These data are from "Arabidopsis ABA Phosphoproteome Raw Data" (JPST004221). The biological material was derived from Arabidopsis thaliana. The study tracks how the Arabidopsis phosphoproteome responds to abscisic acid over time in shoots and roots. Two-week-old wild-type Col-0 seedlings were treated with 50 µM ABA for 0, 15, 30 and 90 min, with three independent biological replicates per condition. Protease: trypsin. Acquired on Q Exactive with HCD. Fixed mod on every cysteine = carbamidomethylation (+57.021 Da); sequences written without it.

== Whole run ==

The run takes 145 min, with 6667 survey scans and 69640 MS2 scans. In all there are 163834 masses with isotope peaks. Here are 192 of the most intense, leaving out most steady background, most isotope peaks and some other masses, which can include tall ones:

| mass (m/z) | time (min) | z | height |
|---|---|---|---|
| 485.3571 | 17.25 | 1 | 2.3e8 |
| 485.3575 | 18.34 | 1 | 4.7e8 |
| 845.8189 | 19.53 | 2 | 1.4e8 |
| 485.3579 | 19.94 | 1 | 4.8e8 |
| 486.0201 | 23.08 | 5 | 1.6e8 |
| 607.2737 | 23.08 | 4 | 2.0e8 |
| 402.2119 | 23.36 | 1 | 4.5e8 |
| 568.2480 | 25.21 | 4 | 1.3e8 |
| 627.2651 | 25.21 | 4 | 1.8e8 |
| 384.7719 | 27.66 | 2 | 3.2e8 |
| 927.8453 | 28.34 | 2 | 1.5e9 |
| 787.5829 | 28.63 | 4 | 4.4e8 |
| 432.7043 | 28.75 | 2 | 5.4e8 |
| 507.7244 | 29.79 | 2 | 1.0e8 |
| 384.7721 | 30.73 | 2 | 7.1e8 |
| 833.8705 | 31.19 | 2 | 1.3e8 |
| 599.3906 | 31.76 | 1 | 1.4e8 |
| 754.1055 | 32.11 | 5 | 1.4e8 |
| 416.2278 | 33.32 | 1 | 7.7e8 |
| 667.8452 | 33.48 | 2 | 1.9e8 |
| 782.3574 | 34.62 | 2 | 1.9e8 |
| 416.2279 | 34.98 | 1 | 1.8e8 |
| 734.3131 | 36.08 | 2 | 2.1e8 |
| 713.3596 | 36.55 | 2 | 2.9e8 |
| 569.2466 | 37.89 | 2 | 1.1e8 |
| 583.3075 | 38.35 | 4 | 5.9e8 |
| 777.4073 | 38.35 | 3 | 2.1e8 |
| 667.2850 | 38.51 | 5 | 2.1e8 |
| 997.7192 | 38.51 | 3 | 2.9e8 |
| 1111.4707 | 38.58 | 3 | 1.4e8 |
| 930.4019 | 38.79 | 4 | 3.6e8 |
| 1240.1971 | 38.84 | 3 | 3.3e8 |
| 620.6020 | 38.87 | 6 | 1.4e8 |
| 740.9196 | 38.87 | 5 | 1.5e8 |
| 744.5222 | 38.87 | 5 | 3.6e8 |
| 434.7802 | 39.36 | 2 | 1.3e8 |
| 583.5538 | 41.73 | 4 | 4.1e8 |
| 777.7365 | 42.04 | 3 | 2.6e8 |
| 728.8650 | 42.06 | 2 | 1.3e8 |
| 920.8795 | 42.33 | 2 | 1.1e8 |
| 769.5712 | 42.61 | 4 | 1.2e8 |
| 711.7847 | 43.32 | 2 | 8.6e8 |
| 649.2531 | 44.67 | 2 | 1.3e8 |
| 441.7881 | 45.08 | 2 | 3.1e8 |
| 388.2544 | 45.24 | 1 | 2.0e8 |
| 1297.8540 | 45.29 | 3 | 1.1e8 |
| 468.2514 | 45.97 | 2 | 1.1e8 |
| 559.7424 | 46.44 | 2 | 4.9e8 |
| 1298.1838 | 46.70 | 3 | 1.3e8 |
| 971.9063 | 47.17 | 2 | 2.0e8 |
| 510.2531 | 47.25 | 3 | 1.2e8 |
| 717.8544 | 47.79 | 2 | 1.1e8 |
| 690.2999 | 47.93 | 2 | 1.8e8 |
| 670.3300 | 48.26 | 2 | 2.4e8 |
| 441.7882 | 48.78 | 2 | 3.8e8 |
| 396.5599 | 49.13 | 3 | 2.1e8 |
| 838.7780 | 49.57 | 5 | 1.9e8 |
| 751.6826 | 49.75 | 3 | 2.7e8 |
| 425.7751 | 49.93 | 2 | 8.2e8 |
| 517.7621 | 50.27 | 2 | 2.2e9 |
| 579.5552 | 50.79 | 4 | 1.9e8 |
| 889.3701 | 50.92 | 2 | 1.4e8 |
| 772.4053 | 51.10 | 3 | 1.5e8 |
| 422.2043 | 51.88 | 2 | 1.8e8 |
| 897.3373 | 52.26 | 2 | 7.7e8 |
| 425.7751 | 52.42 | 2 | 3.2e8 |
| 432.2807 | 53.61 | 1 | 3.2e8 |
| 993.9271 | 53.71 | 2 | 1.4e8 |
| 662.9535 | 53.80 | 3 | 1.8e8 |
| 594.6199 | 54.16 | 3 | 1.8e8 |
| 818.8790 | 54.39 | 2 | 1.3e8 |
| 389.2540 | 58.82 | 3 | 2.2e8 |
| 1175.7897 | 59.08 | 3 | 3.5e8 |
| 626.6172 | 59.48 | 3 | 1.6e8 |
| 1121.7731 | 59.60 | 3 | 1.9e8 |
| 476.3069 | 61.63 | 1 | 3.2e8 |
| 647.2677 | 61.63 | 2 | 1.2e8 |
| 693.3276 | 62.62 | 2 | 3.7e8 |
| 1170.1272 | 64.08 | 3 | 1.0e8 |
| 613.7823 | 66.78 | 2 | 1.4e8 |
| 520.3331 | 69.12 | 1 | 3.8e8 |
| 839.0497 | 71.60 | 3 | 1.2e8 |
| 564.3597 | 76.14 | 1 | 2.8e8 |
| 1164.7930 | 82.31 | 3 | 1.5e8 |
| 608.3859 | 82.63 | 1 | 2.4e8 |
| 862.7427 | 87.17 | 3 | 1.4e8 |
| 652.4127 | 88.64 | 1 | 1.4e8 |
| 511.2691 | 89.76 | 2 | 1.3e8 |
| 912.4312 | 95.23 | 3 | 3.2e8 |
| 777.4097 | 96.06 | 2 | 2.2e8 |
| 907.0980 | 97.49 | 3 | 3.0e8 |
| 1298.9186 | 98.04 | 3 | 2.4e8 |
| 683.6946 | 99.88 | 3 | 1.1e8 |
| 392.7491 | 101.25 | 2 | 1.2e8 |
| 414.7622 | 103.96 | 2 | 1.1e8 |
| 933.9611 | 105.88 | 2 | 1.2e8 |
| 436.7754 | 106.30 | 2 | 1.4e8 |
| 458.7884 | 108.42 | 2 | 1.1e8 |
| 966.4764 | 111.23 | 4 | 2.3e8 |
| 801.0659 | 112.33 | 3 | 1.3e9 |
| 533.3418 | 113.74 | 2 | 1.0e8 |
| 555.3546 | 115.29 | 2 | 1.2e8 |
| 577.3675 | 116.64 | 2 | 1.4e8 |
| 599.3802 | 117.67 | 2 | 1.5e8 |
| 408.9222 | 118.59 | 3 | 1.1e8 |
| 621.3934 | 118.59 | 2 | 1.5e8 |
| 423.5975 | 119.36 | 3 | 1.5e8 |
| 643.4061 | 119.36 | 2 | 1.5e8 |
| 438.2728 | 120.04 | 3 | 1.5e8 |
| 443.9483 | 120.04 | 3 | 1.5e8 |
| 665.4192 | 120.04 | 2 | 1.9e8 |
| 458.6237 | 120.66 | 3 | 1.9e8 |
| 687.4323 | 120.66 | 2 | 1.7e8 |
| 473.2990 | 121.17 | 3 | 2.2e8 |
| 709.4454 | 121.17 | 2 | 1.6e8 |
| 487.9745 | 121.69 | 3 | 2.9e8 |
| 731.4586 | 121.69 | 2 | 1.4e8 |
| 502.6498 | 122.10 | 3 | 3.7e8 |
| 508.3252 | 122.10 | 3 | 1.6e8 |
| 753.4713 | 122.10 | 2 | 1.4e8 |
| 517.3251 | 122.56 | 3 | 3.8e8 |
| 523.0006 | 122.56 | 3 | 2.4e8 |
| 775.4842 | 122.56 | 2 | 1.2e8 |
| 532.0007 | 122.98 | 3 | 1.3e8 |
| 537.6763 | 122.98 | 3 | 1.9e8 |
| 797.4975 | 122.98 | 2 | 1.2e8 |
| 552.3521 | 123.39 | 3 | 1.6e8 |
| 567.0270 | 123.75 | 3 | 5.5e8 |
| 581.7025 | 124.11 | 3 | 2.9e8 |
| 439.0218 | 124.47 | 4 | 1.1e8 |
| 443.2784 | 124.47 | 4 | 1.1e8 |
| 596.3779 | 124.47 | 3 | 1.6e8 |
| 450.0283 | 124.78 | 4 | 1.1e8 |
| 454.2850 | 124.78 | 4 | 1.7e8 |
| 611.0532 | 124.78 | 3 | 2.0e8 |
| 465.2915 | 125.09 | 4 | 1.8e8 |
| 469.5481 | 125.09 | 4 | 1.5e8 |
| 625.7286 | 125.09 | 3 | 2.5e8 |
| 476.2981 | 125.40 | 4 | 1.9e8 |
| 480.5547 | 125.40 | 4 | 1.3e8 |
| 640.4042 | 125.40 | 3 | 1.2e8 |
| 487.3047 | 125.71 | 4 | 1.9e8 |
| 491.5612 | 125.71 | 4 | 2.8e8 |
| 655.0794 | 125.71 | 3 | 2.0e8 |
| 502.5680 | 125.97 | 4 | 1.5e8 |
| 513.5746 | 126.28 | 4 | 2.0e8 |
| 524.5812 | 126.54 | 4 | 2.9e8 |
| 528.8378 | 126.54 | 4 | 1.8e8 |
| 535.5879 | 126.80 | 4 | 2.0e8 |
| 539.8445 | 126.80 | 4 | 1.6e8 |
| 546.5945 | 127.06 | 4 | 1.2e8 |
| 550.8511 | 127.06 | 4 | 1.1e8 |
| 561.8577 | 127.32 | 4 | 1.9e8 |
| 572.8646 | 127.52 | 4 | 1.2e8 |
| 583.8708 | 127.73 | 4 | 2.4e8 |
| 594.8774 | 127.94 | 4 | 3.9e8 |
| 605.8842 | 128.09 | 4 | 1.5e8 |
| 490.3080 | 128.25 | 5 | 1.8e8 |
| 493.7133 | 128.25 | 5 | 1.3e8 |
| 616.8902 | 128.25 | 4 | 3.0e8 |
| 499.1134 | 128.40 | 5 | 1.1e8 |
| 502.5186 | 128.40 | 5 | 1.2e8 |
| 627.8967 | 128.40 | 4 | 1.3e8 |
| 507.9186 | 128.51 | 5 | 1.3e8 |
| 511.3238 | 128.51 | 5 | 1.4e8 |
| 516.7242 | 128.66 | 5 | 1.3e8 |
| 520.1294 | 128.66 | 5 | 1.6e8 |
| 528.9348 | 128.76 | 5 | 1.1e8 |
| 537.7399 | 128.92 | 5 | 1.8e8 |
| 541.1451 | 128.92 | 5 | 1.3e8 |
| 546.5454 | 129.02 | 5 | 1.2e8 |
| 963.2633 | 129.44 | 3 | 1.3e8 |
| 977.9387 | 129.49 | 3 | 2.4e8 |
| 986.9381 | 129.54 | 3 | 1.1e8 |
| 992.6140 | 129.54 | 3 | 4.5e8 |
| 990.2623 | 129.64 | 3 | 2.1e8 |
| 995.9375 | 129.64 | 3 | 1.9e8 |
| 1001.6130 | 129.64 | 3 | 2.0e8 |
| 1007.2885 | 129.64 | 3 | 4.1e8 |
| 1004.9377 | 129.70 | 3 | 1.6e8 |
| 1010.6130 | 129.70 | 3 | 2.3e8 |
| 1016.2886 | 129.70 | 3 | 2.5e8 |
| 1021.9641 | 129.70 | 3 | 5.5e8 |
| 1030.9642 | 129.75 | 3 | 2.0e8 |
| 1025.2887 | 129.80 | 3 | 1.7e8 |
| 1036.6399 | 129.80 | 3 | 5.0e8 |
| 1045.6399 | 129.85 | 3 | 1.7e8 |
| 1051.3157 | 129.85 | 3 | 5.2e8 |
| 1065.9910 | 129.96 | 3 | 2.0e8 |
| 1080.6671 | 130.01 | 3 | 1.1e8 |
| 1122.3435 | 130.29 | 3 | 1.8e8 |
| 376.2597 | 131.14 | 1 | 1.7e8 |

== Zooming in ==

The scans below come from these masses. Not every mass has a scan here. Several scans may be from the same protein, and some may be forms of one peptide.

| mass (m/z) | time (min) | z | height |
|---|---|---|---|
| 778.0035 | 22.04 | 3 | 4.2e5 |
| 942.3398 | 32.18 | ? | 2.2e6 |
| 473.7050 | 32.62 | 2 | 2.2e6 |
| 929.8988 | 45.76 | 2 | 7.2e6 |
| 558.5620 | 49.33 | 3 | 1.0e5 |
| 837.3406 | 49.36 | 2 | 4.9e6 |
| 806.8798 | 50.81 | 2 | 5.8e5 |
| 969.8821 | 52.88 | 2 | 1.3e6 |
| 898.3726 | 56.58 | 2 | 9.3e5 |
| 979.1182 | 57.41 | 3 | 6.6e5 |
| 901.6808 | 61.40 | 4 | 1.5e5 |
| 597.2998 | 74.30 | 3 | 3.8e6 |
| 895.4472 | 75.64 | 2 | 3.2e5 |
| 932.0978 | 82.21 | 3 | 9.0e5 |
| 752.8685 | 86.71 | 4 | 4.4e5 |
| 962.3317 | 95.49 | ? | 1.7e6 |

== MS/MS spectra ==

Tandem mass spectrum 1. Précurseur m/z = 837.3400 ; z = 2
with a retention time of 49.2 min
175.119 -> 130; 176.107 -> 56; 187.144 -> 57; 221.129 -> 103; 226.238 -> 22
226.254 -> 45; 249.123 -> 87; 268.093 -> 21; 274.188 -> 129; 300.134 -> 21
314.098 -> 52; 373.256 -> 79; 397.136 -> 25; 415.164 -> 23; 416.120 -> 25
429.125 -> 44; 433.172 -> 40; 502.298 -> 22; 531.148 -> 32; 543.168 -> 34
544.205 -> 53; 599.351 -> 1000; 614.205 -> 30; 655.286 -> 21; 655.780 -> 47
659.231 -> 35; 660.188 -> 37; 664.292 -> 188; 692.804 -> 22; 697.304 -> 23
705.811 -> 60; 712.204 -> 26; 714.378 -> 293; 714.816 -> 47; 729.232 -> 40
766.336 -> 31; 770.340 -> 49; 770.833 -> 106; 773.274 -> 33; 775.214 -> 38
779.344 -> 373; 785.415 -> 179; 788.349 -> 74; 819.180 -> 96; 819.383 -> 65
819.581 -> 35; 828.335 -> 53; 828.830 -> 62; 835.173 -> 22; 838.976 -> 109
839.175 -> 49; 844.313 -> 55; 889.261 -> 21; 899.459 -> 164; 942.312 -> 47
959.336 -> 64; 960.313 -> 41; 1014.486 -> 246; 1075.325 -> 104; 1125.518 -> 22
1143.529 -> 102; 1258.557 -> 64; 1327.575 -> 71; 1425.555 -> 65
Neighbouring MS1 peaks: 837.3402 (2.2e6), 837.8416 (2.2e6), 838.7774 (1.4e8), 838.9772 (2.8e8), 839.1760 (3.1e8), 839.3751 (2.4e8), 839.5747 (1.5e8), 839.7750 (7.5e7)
Peak assignments: 175.12: y1 | 221.13: a2 | 249.12: b2 | 274.19: y2 | 373.26: y3 | 416.12: b3 | 433.17: b4-H3PO4 | 502.30: y4 | 531.15: b4 | 599.35: y5 | 660.19: b5 | 664.29: y12-H3PO4^2+ | 714.38: y6 | 714.82: y13-H3PO4^2+ | 775.21: b6 | 785.42: y7 | 788.35: parent-H3PO4^2+ | 828.34: parent-H2O^2+ | 828.83: parent-NH3^2+ | 889.26: b7 | 899.46: y8 | 1014.49: y9 | 1075.33: b9 | 1125.52: y10-H2O | 1143.53: y10 | 1258.56: y11 | 1327.58: y12-H3PO4 | 1425.56: y12
Suggested sequence: FTS[Phospho]DEDNADPEVVR (confidence 99%)
From: RNA helicase (AT9943_LOCUS18679, A0A7G2FC71)

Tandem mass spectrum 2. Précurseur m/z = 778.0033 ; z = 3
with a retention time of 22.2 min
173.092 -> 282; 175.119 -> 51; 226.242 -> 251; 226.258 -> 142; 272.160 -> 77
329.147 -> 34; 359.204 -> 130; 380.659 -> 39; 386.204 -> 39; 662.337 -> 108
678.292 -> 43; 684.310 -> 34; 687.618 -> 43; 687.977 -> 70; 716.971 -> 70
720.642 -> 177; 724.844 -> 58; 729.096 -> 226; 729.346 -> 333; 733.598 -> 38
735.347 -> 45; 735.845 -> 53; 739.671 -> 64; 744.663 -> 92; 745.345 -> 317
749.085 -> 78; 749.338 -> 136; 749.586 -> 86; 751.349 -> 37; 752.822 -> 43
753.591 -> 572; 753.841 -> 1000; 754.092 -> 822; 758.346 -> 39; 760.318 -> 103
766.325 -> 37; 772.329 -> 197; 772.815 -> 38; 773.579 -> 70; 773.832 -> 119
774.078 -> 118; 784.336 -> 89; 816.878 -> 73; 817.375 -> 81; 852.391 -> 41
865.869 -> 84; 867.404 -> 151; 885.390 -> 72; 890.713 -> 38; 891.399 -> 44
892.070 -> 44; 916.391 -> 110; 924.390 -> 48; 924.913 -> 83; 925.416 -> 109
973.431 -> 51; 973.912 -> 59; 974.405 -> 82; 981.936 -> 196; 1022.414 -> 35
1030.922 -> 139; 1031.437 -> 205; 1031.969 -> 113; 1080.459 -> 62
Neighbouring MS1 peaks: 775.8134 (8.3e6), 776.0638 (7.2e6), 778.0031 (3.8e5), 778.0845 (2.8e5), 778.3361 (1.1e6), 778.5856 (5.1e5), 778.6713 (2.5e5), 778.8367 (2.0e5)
Peak assignments: 173.09: b2 | 175.12: y1 | 272.16: b3 | 329.15: int. VND | 386.20: b4 | 687.62: y19^3+ | 720.64: y20^3+ | 735.35: y15-H3PO4^2+ | 735.85: y15-H3PO4^2+ 13C | 745.35: parent-H3PO4^3+ | 772.33: parent-NH3^3+ | 784.34: y15^2+ | 816.88: y16-H3PO4^2+ | 817.38: y16-H3PO4^2+ 13C | 865.87: y16^2+ | 867.40: y17-H3PO4^2+ | 916.39: y17^2+ | 924.91: y18-H3PO4^2+ | 925.42: y18-H3PO4^2+ 13C | 973.91: y18^2+ | 981.94: y19-H3PO4^2+ | 1022.41: y19-NH3^2+ | 1030.92: y19^2+ | 1080.46: y20^2+
Suggested sequence: TAVNDTYGSRPASSHS[Phospho]NSTGSR (confidence 25%); else TAVNDTYGSRPASS[Phospho]HSNSTGSR (confidence 15%); else TAVNDTYGSRPASSHSNS[Phospho]TGSR (confidence 15%); else TAVNDTYGSRPAS[Phospho]SHSNSTGSR (confidence 15%)
From: Flocculation protein (DUF1296) (At3g07660, Q0WUY5), if the peptide is right

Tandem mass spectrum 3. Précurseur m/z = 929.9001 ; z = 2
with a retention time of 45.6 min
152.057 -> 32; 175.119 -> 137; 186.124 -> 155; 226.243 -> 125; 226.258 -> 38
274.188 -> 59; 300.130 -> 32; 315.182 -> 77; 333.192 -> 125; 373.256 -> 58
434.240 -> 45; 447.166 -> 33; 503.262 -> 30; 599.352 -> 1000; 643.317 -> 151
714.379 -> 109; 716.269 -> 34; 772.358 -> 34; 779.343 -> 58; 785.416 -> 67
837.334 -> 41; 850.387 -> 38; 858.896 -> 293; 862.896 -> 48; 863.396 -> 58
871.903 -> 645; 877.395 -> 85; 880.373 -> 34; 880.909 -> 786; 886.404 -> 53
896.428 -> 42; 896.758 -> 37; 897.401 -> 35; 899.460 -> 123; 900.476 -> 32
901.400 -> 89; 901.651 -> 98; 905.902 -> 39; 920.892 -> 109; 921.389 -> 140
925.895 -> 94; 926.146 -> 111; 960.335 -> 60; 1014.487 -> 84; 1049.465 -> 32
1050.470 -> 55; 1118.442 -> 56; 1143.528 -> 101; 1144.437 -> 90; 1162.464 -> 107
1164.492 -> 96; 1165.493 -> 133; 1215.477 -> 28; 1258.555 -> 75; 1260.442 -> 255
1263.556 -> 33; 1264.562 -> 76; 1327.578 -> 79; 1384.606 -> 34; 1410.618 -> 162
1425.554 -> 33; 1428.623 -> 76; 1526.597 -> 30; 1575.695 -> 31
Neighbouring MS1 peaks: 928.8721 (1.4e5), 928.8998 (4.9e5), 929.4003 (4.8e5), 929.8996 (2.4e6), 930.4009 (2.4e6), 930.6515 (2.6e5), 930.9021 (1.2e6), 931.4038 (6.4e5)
Relative to scan 1, this peptide measures about 185.12 Da heavier. Shared peaks include scan 1's y5, y6, y7, y8, y9, y10, y11 and y12. Shifted by that mass: scan 1's b2 to 434.24 (b4 here), b4 to 716.27 (b6 here), b6 to 960.34 (b8 here), b9 to 1260.44 (b11 here).
Peak assignments: 175.12: y1 | 186.12: b2 | 274.19: y2 | 315.18: b3-H2O | 333.19: b3 | 373.26: y3 | 434.24: b4 | 503.26: b5-H3PO4 | 599.35: y5 | 714.38: y6 | 716.27: b6 | 785.42: y7 | 837.33: y14^2+ | 880.91: parent-H3PO4^2+ | 899.46: y8 | 920.89: parent-H2O^2+ | 921.39: parent-NH3^2+ | 960.34: b8 | 1014.49: y9 | 1143.53: y10 | 1162.46: b11-H3PO4 | 1258.56: y11 | 1260.44: b11 | 1327.58: y12-H3PO4 | 1425.55: y12 | 1428.62: y13-H3PO4 | 1526.60: y13 | 1575.70: y14-H3PO4
Suggested sequence: GKFTS[Phospho]DEDNADPEVVR (confidence 99%)
From: RNA helicase (AT9943_LOCUS18679, A0A7G2FC71)

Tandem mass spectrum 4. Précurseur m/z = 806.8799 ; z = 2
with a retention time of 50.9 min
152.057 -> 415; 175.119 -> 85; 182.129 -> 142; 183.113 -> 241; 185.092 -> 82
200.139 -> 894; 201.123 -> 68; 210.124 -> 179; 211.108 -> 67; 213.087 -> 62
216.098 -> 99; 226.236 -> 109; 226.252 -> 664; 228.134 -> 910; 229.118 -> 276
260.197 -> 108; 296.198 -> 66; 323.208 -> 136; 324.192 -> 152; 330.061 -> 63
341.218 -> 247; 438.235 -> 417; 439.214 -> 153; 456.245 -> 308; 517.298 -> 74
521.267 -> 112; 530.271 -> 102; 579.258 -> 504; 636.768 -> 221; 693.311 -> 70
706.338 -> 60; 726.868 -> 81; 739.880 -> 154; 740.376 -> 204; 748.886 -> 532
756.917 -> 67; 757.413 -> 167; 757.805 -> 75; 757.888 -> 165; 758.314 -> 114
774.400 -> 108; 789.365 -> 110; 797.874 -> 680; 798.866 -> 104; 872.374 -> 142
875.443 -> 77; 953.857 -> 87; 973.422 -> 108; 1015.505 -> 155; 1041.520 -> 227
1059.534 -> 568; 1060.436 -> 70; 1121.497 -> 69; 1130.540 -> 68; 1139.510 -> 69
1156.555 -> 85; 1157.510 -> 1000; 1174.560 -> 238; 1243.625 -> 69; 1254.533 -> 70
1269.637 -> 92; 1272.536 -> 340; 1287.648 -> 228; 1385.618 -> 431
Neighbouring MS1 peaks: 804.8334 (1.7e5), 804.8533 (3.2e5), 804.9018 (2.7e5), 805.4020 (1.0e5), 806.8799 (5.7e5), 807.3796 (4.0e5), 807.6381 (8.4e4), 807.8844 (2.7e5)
Peak assignments: 185.09: int. PS | 200.14: a2 | 201.12: int. ID-CO | 210.12: b2-H2O | 211.11: b2-NH3 | 213.09: int. DP | 228.13: b2 | 229.12: int. ID | 260.20: y2 | 323.21: b3-H2O | 324.19: b3-NH3 | 341.22: b3 | 438.24: b4-H2O | 439.21: b4-NH3 | 456.25: b4 | 517.30: y4 | 530.27: y10-H3PO4^2+ | 579.26: y10^2+ | 636.77: y11^2+ | 693.31: y12^2+ | 757.89: parent-H3PO4^2+ | 774.40: y7-H3PO4 | 797.87: parent-H2O^2+ | 872.37: y7 | 875.44: y8-H3PO4 | 973.42: y8 | 1059.53: y10-H3PO4 | 1157.51: y10 | 1174.56: y11-H3PO4 | 1254.53: y11-H2O | 1272.54: y11 | 1287.65: y12-H3PO4 | 1385.62: y12
Suggested sequence: QVIDPSTSTS[Phospho]QEIK (confidence 50%); else QVIDPSTS[Phospho]TSQEIK (confidence 30%); else QVIDPSTST[Phospho]SQEIK (confidence 15%)
From: Flocculation protein (DUF1296) (At3g07660, Q0WUY5)

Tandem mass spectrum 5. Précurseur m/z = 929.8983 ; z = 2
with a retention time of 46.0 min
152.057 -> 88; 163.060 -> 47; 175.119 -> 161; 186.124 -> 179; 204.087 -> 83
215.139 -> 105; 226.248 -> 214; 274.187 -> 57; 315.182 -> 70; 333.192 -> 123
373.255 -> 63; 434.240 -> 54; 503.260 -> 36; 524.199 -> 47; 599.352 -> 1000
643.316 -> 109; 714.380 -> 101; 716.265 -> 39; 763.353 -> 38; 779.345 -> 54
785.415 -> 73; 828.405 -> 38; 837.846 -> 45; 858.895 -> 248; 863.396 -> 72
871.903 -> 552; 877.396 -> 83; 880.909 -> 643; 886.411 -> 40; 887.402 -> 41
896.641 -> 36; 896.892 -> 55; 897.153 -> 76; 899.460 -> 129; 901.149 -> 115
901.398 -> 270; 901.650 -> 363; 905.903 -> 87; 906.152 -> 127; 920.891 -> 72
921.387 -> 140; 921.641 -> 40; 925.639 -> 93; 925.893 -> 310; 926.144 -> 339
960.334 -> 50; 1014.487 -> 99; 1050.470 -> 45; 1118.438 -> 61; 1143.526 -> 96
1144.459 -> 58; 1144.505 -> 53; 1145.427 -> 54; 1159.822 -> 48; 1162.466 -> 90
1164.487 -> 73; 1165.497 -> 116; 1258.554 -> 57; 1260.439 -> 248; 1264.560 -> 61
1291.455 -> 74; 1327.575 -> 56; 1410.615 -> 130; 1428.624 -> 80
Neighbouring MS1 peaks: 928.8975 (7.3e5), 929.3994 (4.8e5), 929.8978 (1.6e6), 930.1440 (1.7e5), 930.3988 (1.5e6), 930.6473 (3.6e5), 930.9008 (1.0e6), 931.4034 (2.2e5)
Same precursor as scan 3 and at about the same time. Shared peaks include that scan's y3, y5, y6, y7, y8, y9, y10 and y11.
Peak assignments: 175.12: y1 | 186.12: b2 | 274.19: y2 | 315.18: b3-H2O | 333.19: b3 | 373.26: y3 | 434.24: b4 | 503.26: b5-H3PO4 | 599.35: y5 | 714.38: y6 | 716.27: b6 | 785.42: y7 | 880.91: parent-H3PO4^2+ | 899.46: y8 | 920.89: parent-H2O^2+ | 921.39: parent-NH3^2+ | 960.33: b8 | 1014.49: y9 | 1143.53: y10 | 1162.47: b11-H3PO4 | 1258.55: y11 | 1260.44: b11 | 1327.58: y12-H3PO4 | 1428.62: y13-H3PO4
Suggested sequence: GKFTS[Phospho]DEDNADPEVVR (confidence 98%)
From: RNA helicase (AT9943_LOCUS18679, A0A7G2FC71)

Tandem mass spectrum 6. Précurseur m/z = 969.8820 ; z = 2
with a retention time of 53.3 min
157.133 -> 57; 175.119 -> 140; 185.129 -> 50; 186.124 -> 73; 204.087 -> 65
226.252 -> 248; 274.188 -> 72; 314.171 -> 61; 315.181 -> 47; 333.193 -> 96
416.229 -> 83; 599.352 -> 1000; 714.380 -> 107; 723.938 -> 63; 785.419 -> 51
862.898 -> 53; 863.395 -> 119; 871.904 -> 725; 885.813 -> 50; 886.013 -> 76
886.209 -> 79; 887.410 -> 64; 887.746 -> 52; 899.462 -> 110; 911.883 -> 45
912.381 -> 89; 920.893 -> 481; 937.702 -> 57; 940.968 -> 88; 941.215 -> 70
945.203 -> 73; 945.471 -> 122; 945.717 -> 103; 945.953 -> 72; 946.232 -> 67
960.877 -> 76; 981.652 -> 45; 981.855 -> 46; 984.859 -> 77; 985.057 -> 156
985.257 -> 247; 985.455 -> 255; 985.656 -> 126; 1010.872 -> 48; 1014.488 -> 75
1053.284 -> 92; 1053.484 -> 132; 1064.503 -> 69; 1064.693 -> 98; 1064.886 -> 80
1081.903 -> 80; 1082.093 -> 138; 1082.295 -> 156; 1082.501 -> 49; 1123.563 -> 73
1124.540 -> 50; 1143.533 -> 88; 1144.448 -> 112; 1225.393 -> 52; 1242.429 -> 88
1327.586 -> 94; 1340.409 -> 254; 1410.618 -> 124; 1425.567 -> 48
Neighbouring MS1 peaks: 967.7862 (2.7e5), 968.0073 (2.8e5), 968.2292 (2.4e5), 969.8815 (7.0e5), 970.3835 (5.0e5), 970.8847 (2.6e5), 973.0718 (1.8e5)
Against scan 3, this peptide measures about 79.96 Da heavier. The peaks in common include that scan's y2, y5, y6, y7, y8, y9, y10 and y12. Shifted by that mass: scan 3's b11 to 1340.41.
Peak assignments: 175.12: y1 | 186.12: b2 | 274.19: y2 | 315.18: b3-H2O | 333.19: b3 | 416.23: b4-H3PO4 | 599.35: y5 | 714.38: y6 | 785.42: y7 | 899.46: y8 | 920.89: parent-H3PO4^2+ | 960.88: parent-H2O^2+ | 1014.49: y9 | 1143.53: y10 | 1225.39: b10 | 1242.43: b11-H3PO4 | 1327.59: y12-H3PO4 | 1340.41: b11 | 1425.57: y12
Suggested sequence: GKFT[Phospho]S[Phospho]DEDNADPEVVR (confidence 99%)
From: RNA helicase (AT9943_LOCUS18679, A0A7G2FC71)

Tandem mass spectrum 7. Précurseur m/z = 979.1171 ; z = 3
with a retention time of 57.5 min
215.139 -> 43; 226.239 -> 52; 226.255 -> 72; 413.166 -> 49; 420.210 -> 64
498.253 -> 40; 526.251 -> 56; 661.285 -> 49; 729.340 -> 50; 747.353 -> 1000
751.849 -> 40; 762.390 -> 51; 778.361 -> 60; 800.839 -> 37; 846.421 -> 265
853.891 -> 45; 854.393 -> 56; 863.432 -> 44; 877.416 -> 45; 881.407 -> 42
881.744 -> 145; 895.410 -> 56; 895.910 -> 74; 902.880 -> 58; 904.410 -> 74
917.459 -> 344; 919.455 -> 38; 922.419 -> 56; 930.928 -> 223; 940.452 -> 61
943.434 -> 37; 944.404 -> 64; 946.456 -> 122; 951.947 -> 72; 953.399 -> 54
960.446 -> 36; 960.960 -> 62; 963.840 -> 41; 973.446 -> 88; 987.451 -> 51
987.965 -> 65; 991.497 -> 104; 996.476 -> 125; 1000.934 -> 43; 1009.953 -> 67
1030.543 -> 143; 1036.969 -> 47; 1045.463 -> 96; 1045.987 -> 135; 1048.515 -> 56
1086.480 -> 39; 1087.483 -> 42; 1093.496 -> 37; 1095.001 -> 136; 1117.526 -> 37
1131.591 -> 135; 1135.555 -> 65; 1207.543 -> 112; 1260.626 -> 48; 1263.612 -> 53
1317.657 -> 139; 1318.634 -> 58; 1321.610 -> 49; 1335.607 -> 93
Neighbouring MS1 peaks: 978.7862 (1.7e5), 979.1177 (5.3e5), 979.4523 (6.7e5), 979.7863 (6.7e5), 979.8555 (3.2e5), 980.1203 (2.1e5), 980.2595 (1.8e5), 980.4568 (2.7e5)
Peak assignments: 215.14: int. TL | 420.21: y4 | 729.34: y7-H2O | 747.35: y7 | 762.39: b7 | 800.84: b16-H2O^2+ | 846.42: y8 | 853.89: b18-H3PO4^2+ | 854.39: b18-H3PO4^2+ 13C | 863.43: b8 | 902.88: b18^2+ | 904.41: b19-H3PO4^2+ | 917.46: y9 | 944.40: y19^2+ | 946.46: parent-H3PO4^3+ | 953.40: b19^2+ | 960.96: b20-H3PO4^2+ | 973.45: parent-NH3^3+ | 987.97: y21-H3PO4^2+ | 991.50: b9 | 996.48: b21-H3PO4^2+ | 1000.93: b20-H2O^2+ | 1009.95: b20^2+ | 1030.54: y10 | 1045.46: b21^2+ | 1048.52: b10 | 1086.48: b22-NH3^2+ | 1087.48: y22^2+ | 1095.00: b22^2+ | 1131.59: y11 | 1135.56: b11 | 1260.63: y12 | 1263.61: b13 | 1317.66: y13
Suggested sequence: PVVNHNTTQGSGAS[Phospho]STGETLAVPTEASDK (confidence 50%); else PVVNHNTTQGSGASS[Phospho]TGETLAVPTEASDK (confidence 35%); else PVVNHNTTQGSGASST[Phospho]GETLAVPTEASDK (confidence 10%)
From: Flocculation protein (DUF1296) (At3g07660, Q0WUY5)

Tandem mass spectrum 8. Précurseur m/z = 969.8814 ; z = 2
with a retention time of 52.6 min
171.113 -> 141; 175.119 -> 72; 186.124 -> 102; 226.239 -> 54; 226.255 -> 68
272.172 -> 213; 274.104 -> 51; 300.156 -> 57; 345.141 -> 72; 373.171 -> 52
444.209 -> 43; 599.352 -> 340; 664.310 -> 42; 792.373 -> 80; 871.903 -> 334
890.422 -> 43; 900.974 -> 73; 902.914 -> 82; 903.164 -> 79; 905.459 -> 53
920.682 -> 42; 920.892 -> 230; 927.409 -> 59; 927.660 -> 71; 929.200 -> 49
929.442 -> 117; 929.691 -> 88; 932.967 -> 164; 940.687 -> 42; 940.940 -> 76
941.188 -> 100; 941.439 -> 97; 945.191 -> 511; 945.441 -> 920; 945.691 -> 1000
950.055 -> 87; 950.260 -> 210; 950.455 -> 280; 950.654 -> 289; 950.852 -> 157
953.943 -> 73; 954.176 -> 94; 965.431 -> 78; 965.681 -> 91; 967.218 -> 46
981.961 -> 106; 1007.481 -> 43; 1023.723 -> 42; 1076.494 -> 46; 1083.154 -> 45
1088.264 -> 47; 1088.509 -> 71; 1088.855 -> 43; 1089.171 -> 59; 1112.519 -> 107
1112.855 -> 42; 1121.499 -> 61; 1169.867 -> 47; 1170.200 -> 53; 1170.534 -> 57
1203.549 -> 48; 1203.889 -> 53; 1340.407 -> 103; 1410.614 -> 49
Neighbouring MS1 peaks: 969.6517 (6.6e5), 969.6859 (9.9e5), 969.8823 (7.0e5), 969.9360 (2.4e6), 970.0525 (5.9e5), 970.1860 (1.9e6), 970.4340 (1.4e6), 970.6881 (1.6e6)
Same precursor as scan 6. Recurring here: that scan's b2, b11, y1 and y5.
Peak assignments: 175.12: y1 | 186.12: b2 | 599.35: y5 | 920.89: parent-H3PO4^2+ | 1340.41: b11
Suggested sequence: GKFT[Phospho]S[Phospho]DEDNADPEVVR (confidence 60%)
From: RNA helicase (AT9943_LOCUS18679, A0A7G2FC71), if the peptide is right

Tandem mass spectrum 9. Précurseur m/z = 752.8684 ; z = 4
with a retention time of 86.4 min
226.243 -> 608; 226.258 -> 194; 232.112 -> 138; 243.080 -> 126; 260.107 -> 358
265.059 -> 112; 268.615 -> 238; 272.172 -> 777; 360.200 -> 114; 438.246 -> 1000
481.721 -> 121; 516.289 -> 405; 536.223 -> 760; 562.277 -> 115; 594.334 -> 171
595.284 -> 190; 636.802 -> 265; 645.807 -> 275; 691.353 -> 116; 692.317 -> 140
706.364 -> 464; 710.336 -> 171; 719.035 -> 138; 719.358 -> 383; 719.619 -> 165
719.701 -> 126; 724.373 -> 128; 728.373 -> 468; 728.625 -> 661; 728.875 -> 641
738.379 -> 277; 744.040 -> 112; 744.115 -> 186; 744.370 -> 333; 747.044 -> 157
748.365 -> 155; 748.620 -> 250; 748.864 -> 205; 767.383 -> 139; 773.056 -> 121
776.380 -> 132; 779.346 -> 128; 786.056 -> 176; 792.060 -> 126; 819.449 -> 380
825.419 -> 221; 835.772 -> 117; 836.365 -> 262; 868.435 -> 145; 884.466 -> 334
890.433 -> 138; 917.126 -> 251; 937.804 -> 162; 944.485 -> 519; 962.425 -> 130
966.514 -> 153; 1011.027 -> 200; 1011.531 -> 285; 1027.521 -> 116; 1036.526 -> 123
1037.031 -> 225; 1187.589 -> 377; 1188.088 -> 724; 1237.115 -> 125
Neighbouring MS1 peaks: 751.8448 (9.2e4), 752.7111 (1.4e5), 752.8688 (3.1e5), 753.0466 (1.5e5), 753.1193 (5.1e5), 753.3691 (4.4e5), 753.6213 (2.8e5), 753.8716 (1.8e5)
Peak assignments: 232.11: a2 | 260.11: b2 | 265.06: int. PS[Phospho] | 268.62: y4^2+ | 272.17: y2 | 438.25: y4-H3PO4 | 536.22: y4 | 594.33: y6-H3PO4 | 691.35: b17^3+ | 692.32: y6 | 728.37: parent-H3PO4^4+ | 728.63: parent-H3PO4^4+ 13C | 728.88: parent-H3PO4^4+ 13C2 | 744.04: b19^3+ | 748.37: parent-H2O^4+ | 748.62: parent-NH3^4+ | 748.86: parent-NH3^4+ 13C | 773.06: b20^3+ | 779.35: y7 | 792.06: b21^3+ | 836.37: y8 | 890.43: b7 | 917.13: y24^3+ | 944.49: b15^2+ | 1011.03: y19-H3PO4^2+ | 1011.53: y19-H3PO4^2+ 13C | 1027.52: b17-H2O^2+ | 1036.53: b17^2+ | 1037.03: b17^2+ 13C | 1187.59: b21^2+ | 1188.09: b21^2+ 13C | 1237.12: b22^2+
Suggested sequence: VCFFAHKPEELRPLYPSTGSGVPS[Phospho]PR (confidence 90%)
From: Zinc finger CCCH domain-containing protein 66 (At5g58620, Q9LUZ4)

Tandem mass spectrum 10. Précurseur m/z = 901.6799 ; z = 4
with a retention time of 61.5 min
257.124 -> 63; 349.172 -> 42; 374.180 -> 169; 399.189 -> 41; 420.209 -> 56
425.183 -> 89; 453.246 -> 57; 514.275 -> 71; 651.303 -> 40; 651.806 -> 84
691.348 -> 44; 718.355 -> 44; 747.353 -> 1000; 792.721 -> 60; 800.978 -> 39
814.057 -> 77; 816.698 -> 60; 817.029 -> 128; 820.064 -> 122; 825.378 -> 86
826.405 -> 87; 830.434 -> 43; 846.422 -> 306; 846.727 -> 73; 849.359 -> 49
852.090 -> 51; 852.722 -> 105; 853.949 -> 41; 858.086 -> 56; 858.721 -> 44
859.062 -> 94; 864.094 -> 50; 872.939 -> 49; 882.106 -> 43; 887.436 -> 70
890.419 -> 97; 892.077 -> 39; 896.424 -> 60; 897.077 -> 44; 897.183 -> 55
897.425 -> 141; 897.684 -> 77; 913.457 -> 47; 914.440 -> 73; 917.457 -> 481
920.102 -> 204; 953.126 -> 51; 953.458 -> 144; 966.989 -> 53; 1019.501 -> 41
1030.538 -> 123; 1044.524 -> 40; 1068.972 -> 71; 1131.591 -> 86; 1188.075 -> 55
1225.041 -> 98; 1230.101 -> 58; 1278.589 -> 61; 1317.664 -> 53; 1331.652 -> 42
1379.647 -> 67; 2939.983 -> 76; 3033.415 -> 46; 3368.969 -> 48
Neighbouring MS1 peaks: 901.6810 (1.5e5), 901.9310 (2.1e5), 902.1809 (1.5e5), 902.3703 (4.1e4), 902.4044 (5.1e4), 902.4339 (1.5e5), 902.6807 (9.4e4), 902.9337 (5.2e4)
Peak assignments: 349.17: y3 | 374.18: y7^2+ | 399.19: int. PTEA | 420.21: y4 | 747.35: y7 | 830.43: b14^2+ | 846.42: y8 | 858.72: b24^3+ | 859.06: b24^3+ 13C | 896.42: b25^3+ | 897.18: parent-H2O^4+ | 897.43: parent-NH3^4+ | 917.46: y9 | 920.10: b26^3+ | 953.13: b27^3+ | 953.46: b27^3+ 13C | 1030.54: y10 | 1044.52: b20-H3PO4^2+ | 1131.59: y11 | 1188.08: b23-H3PO4^2+ | 1278.59: b24-H2O^2+ | 1317.66: y13 | 1379.65: b26^2+
Suggested sequence: EWKPKPVVNHNTTQGSGAS[Phospho]STGETLAVPTEASDK (confidence 30%); else EWKPKPVVNHNTTQGSGASS[Phospho]TGETLAVPTEASDK (confidence 25%); else EWKPKPVVNHNTTQGS[Phospho]GASSTGETLAVPTEASDK (confidence 25%)
From: Flocculation protein (DUF1296) (At3g07660, Q0WUY5)

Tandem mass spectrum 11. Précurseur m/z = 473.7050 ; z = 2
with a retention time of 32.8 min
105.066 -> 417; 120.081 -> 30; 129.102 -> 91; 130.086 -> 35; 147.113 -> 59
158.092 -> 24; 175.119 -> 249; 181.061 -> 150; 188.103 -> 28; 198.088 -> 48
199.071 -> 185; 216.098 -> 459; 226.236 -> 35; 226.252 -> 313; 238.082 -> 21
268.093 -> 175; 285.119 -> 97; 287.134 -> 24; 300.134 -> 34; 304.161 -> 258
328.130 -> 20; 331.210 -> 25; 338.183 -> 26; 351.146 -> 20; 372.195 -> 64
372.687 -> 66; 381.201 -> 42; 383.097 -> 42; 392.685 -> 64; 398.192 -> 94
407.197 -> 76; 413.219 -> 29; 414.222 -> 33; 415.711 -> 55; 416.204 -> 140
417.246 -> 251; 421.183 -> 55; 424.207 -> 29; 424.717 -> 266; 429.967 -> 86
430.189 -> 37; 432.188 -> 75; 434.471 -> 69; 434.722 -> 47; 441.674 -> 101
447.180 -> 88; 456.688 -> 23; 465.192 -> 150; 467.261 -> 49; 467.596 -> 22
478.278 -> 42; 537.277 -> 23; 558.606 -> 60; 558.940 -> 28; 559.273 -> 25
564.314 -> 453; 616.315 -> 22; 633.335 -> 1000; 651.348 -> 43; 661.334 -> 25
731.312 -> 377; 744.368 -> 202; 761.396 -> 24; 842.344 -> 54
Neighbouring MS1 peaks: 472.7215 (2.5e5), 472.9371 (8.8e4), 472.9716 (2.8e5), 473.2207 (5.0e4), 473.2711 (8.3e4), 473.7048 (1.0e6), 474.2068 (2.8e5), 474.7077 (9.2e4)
Peak assignments: 120.08: immonium F | 158.09: y1-NH3 | 175.12: y1 | 188.10: a2 | 198.09: b2-H2O | 199.07: b2-NH3 | 216.10: b2 | 285.12: b3-H3PO4 | 287.13: y2-NH3 | 304.16: y2 | 381.20: y6-H3PO4^2+ | 383.10: b3 | 417.25: y3 | 421.18: y6-H2O^2+ | 424.72: parent-H3PO4^2+ | 430.19: y6^2+ | 432.19: b4-H3PO4 | 465.19: parent-NH3^2+ | 564.31: y4 | 633.34: y5-H3PO4 | 731.31: y5 | 761.40: y6-H3PO4 | 842.34: y6-NH3
Suggested sequence: SQS[Phospho]FIER (confidence 98%)
From: Zinc finger CCCH domain-containing protein 66 (At5g58620, Q9LUZ4)

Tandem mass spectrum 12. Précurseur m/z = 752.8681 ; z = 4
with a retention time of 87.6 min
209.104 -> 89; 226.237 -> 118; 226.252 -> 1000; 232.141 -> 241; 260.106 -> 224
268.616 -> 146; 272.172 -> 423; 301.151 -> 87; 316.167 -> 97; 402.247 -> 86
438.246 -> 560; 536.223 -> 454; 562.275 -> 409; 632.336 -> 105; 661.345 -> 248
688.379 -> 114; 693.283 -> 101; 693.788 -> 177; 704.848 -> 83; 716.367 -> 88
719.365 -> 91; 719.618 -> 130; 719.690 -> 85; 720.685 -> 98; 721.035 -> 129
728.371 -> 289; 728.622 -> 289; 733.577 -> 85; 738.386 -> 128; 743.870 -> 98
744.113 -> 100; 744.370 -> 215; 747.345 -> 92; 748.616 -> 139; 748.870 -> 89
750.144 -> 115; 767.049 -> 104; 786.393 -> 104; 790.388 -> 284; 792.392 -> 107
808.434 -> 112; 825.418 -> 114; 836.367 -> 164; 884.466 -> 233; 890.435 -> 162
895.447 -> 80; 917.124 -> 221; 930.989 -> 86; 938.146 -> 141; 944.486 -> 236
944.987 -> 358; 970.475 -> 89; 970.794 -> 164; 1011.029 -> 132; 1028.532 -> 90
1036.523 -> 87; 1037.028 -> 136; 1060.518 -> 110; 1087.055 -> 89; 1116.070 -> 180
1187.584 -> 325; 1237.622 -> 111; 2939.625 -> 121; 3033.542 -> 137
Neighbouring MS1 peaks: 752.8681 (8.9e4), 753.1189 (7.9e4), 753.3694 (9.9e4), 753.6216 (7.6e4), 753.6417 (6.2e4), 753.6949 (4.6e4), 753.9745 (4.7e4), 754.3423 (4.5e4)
Same precursor as scan 9. The peaks in common include scan 9's b15^2+, b17^2+, b21^2+, y2, y4, y4^2+, y8 and y24^3+.
Peak assignments: 260.11: b2 | 268.62: y4^2+ | 272.17: y2 | 301.15: int. GSGV | 438.25: y4-H3PO4 | 536.22: y4 | 728.37: parent-H3PO4^4+ | 728.62: parent-H3PO4^4+ 13C | 738.39: y8-H3PO4 | 748.62: parent-NH3^4+ | 748.87: b12-H2O^2+ | 836.37: y8 | 890.44: b7 | 917.12: y24^3+ | 944.49: b15^2+ | 944.99: b15^2+ 13C | 970.48: y25^3+ | 1011.03: y19-H3PO4^2+ | 1036.52: b17^2+ | 1037.03: b17^2+ 13C | 1087.06: b18^2+ | 1187.58: b21^2+
Suggested sequence: VCFFAHKPEELRPLYPSTGSGVPS[Phospho]PR (confidence 90%)
From: Zinc finger CCCH domain-containing protein 66 (At5g58620, Q9LUZ4)

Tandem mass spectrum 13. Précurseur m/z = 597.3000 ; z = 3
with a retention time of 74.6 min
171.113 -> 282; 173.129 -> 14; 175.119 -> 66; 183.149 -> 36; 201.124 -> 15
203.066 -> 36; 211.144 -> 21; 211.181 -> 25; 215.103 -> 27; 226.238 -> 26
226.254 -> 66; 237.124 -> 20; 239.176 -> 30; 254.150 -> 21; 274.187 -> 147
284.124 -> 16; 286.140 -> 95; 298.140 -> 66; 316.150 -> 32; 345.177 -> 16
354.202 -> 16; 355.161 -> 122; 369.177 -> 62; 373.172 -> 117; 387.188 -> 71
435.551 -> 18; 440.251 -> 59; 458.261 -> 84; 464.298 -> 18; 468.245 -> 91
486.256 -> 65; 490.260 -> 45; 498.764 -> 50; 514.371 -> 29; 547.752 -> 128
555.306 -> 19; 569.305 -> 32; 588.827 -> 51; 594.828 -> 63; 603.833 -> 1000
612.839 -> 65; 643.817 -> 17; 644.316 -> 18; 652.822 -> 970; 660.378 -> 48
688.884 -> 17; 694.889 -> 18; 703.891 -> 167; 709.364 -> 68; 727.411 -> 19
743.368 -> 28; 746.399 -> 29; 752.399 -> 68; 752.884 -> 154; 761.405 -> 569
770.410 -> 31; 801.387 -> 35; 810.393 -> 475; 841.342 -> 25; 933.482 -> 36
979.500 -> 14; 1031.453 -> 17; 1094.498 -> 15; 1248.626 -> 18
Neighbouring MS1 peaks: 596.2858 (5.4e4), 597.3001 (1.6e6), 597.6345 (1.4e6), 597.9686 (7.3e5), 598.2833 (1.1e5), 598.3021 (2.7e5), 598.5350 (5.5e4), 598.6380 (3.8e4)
Peak assignments: 171.11: b2 | 173.13: int. SL-CO | 175.12: y1 | 183.15: int. LP-CO | 201.12: int. SL | 203.07: int. DS | 211.14: int. LP | 215.10: int. VD | 237.12: y4-NH3^2+ | 274.19: y2 | 286.14: b3 | 298.14: int. DSL-H2O | 316.15: int. DSL | 345.18: a4 | 355.16: b4-H2O | 373.17: b4 | 458.26: a5 | 464.30: int. PLPR | 468.25: b5-H2O | 486.26: b5 | 490.26: y4 | 498.76: y9-H3PO4^2+ | 547.75: y9^2+ | 555.31: y10-H3PO4^2+ | 603.83: y11-H3PO4^2+ | 643.82: y11-H2O^2+ | 644.32: y11-H2O^2+ 13C | 652.82: y11^2+ | 660.38: y12-H3PO4^2+ | 703.89: y13-H3PO4^2+ | 709.36: y12^2+ | 743.37: y7-H3PO4 | 752.88: y13^2+ | 761.41: y14-H3PO4^2+ | 801.39: y14-H2O^2+ | 810.39: y14^2+ | 841.34: y7 | 1094.50: y9
Suggested sequence: AVDSLPLPRPSS[Phospho]SEVR (confidence 60%); else AVDSLPLPRPS[Phospho]SSEVR (confidence 35%)
From: Flocculation protein (DUF1296) (At3g07660, Q0WUY5)

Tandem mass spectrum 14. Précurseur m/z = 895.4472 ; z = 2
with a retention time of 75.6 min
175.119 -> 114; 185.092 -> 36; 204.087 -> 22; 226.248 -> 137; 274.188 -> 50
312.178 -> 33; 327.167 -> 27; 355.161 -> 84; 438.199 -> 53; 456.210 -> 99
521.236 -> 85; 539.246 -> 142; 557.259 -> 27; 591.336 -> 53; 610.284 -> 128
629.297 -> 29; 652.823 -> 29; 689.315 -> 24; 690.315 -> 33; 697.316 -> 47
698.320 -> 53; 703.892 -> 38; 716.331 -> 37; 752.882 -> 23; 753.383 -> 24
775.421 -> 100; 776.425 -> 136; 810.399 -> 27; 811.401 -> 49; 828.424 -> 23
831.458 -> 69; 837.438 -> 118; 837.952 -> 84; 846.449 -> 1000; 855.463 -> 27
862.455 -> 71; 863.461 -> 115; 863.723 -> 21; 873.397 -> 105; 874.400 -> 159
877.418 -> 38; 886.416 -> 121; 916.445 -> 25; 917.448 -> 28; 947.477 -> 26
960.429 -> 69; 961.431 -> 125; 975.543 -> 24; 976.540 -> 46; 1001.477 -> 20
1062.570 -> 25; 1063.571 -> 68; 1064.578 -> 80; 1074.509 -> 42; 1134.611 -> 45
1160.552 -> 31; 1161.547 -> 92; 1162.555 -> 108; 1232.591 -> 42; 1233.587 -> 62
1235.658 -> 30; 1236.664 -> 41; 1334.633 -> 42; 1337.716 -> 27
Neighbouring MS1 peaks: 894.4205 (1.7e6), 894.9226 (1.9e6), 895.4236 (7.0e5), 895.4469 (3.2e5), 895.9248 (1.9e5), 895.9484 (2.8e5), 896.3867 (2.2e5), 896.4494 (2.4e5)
Peak assignments: 175.12: y1 | 274.19: y2 | 355.16: b4-H2O | 539.25: y9-NH3^2+ | 652.82: y11^2+ | 703.89: y13-H3PO4^2+ | 752.88: y13^2+ | 753.38: y13^2+ 13C | 810.40: y14^2+
Suggested sequence: AVDSLPLPRPSS[Phospho]SEVR (confidence 35%); else AVDSLPLPRPSSS[Phospho]EVR (confidence 30%); else AVDSLPLPRPS[Phospho]SSEVR (confidence 25%)
From: Flocculation protein (DUF1296) (At3g07660, Q0WUY5)

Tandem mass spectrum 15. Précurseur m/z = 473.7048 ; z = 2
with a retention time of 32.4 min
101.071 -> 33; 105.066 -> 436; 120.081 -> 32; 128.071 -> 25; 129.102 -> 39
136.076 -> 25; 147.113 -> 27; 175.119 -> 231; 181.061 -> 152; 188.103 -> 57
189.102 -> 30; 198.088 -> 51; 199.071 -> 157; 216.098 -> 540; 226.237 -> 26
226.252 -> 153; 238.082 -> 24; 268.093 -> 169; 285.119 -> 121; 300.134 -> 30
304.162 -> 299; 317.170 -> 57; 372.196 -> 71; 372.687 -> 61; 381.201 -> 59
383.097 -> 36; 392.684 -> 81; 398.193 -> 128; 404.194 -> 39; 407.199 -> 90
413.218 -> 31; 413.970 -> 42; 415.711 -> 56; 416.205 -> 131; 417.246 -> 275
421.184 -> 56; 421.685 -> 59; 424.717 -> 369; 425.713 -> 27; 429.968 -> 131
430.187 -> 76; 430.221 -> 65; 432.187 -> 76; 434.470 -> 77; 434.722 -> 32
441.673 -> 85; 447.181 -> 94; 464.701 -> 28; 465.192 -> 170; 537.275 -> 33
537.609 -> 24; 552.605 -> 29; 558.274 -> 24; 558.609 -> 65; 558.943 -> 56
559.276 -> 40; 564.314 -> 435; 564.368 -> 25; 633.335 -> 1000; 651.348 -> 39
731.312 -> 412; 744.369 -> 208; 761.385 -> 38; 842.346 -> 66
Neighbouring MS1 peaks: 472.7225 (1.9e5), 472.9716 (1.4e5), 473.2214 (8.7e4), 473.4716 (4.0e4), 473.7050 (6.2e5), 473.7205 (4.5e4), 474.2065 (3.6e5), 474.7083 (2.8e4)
The same precursor as scan 11 and at about the same time. Recurring here: scan 11's b2, b3, y1, y2, y3, y4, y5 and y6^2+.
Peak assignments: 101.07: immonium Q | 120.08: immonium F | 175.12: y1 | 188.10: a2 | 198.09: b2-H2O | 199.07: b2-NH3 | 216.10: b2 | 285.12: b3-H3PO4 | 304.16: y2 | 317.17: y5-H3PO4^2+ | 381.20: y6-H3PO4^2+ | 383.10: b3 | 417.25: y3 | 421.18: y6-H2O^2+ | 421.69: y6-H2O^2+ 13C | 424.72: parent-H3PO4^2+ | 430.19: y6^2+ | 432.19: b4-H3PO4 | 464.70: parent-H2O^2+ | 465.19: parent-NH3^2+ | 564.31: y4 | 633.34: y5-H3PO4 | 731.31: y5 | 842.35: y6-NH3
Suggested sequence: SQS[Phospho]FIER (confidence 98%)
From: Zinc finger CCCH domain-containing protein 66 (At5g58620, Q9LUZ4)

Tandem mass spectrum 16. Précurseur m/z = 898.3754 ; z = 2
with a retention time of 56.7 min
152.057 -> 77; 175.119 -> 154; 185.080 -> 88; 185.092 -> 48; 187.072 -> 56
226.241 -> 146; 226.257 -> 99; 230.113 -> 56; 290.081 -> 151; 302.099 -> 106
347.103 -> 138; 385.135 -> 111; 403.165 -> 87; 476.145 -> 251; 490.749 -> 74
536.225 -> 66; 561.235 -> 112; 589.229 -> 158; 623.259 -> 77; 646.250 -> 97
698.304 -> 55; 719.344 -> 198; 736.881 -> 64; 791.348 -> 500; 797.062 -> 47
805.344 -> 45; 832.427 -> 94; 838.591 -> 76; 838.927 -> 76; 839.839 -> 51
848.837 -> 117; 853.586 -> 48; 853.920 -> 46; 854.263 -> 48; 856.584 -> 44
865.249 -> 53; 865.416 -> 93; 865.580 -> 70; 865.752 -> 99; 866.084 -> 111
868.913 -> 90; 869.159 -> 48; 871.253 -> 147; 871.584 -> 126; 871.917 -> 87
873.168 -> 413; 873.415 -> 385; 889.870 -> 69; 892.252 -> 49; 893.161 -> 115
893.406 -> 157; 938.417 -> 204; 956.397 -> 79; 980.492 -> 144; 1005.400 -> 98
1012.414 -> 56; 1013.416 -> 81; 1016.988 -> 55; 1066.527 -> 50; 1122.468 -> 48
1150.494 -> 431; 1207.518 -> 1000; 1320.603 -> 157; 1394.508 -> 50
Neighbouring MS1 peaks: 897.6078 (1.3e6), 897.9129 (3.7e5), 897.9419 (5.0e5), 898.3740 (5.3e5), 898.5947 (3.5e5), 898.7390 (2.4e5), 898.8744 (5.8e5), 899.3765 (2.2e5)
Peak assignments: 175.12: y1 | 187.07: b2 | 290.08: int. EC | 347.10: b3 | 403.17: int. CEI | 476.15: b4 | 536.23: y4 | 561.24: a5 | 589.23: b5 | 623.26: y5 | 646.25: b6 | 791.35: y7 | 805.34: y14^2+ | 938.42: y8 | 1005.40: b9 | 1150.49: y10 | 1207.52: y11 | 1320.60: y12
Suggested sequence: GECEIGPDFPASSCNR (confidence 99%)
From: Subtilisin-like protease SBT1.4 (SBT1.4, Q9LVJ1)

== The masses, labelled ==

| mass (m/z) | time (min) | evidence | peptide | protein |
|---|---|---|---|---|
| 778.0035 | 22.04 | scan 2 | TAVNDTYGSRPASSHS[Phospho]NSTGSR (only a guess) | Flocculation protein (DUF1296) (Q0WUY5), if the peptide is right |
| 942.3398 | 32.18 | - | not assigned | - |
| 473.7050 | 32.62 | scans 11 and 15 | SQS[Phospho]FIER | At5g58620 |
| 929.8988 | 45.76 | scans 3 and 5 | GKFTS[Phospho]DEDNADPEVVR | RNA helicase (A0A7G2FC71) |
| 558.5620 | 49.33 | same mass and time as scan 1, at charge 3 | FTS[Phospho]DEDNADPEVVR | RNA helicase (A0A7G2FC71) |
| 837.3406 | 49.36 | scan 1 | FTS[Phospho]DEDNADPEVVR | RNA helicase (A0A7G2FC71) |
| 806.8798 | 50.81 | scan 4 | QVIDPSTSTS[Phospho]QEIK (site uncertain) | Flocculation protein (DUF1296) (Q0WUY5) |
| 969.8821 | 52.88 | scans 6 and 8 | GKFT[Phospho]S[Phospho]DEDNADPEVVR | RNA helicase (A0A7G2FC71) |
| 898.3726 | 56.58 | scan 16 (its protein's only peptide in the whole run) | GECEIGPDFPASSCNR | SBT1.4 (rests on one peptide) |
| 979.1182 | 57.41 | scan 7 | PVVNHNTTQGSGAS[Phospho]STGETLAVPTEASDK (site uncertain) | Flocculation protein (DUF1296) (Q0WUY5) |
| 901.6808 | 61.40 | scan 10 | EWKPKPVVNHNTTQGSGAS[Phospho]STGETLAVPTEASDK (site uncertain) | Flocculation protein (DUF1296) (Q0WUY5) |
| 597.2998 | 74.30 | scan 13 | AVDSLPLPRPSS[Phospho]SEVR (site uncertain) | Flocculation protein (DUF1296) (Q0WUY5) |
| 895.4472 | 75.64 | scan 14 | AVDSLPLPRPSS[Phospho]SEVR (site uncertain) | Flocculation protein (DUF1296) (Q0WUY5) |
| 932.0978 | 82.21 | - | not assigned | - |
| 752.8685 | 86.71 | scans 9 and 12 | VCFFAHKPEELRPLYPSTGSGVPS[Phospho]PR | At5g58620 |
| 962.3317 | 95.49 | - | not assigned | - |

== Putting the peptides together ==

- Scans 1, 3, 5 and 6: 2 peptides of RNA helicase (AT9943_LOCUS18679, A0A7G2FC71). These scans cover residues 932-947 of its 2139 residues. Scan 8 may belong here too.
- Scans 4, 7, 10, 13 and 14: 4 peptides of Flocculation protein (DUF1296) (At3g07660, Q0WUY5). These scans cover residues 122-135, 215-230 and 307-340 of its 841 residues. Scan 2 may belong here too.
- Scans 9, 11, 12 and 15: 2 peptides of Zinc finger CCCH domain-containing protein 66 (At5g58620, Q9LUZ4). These scans cover residues 300-325 and 500-506 of its 607 residues.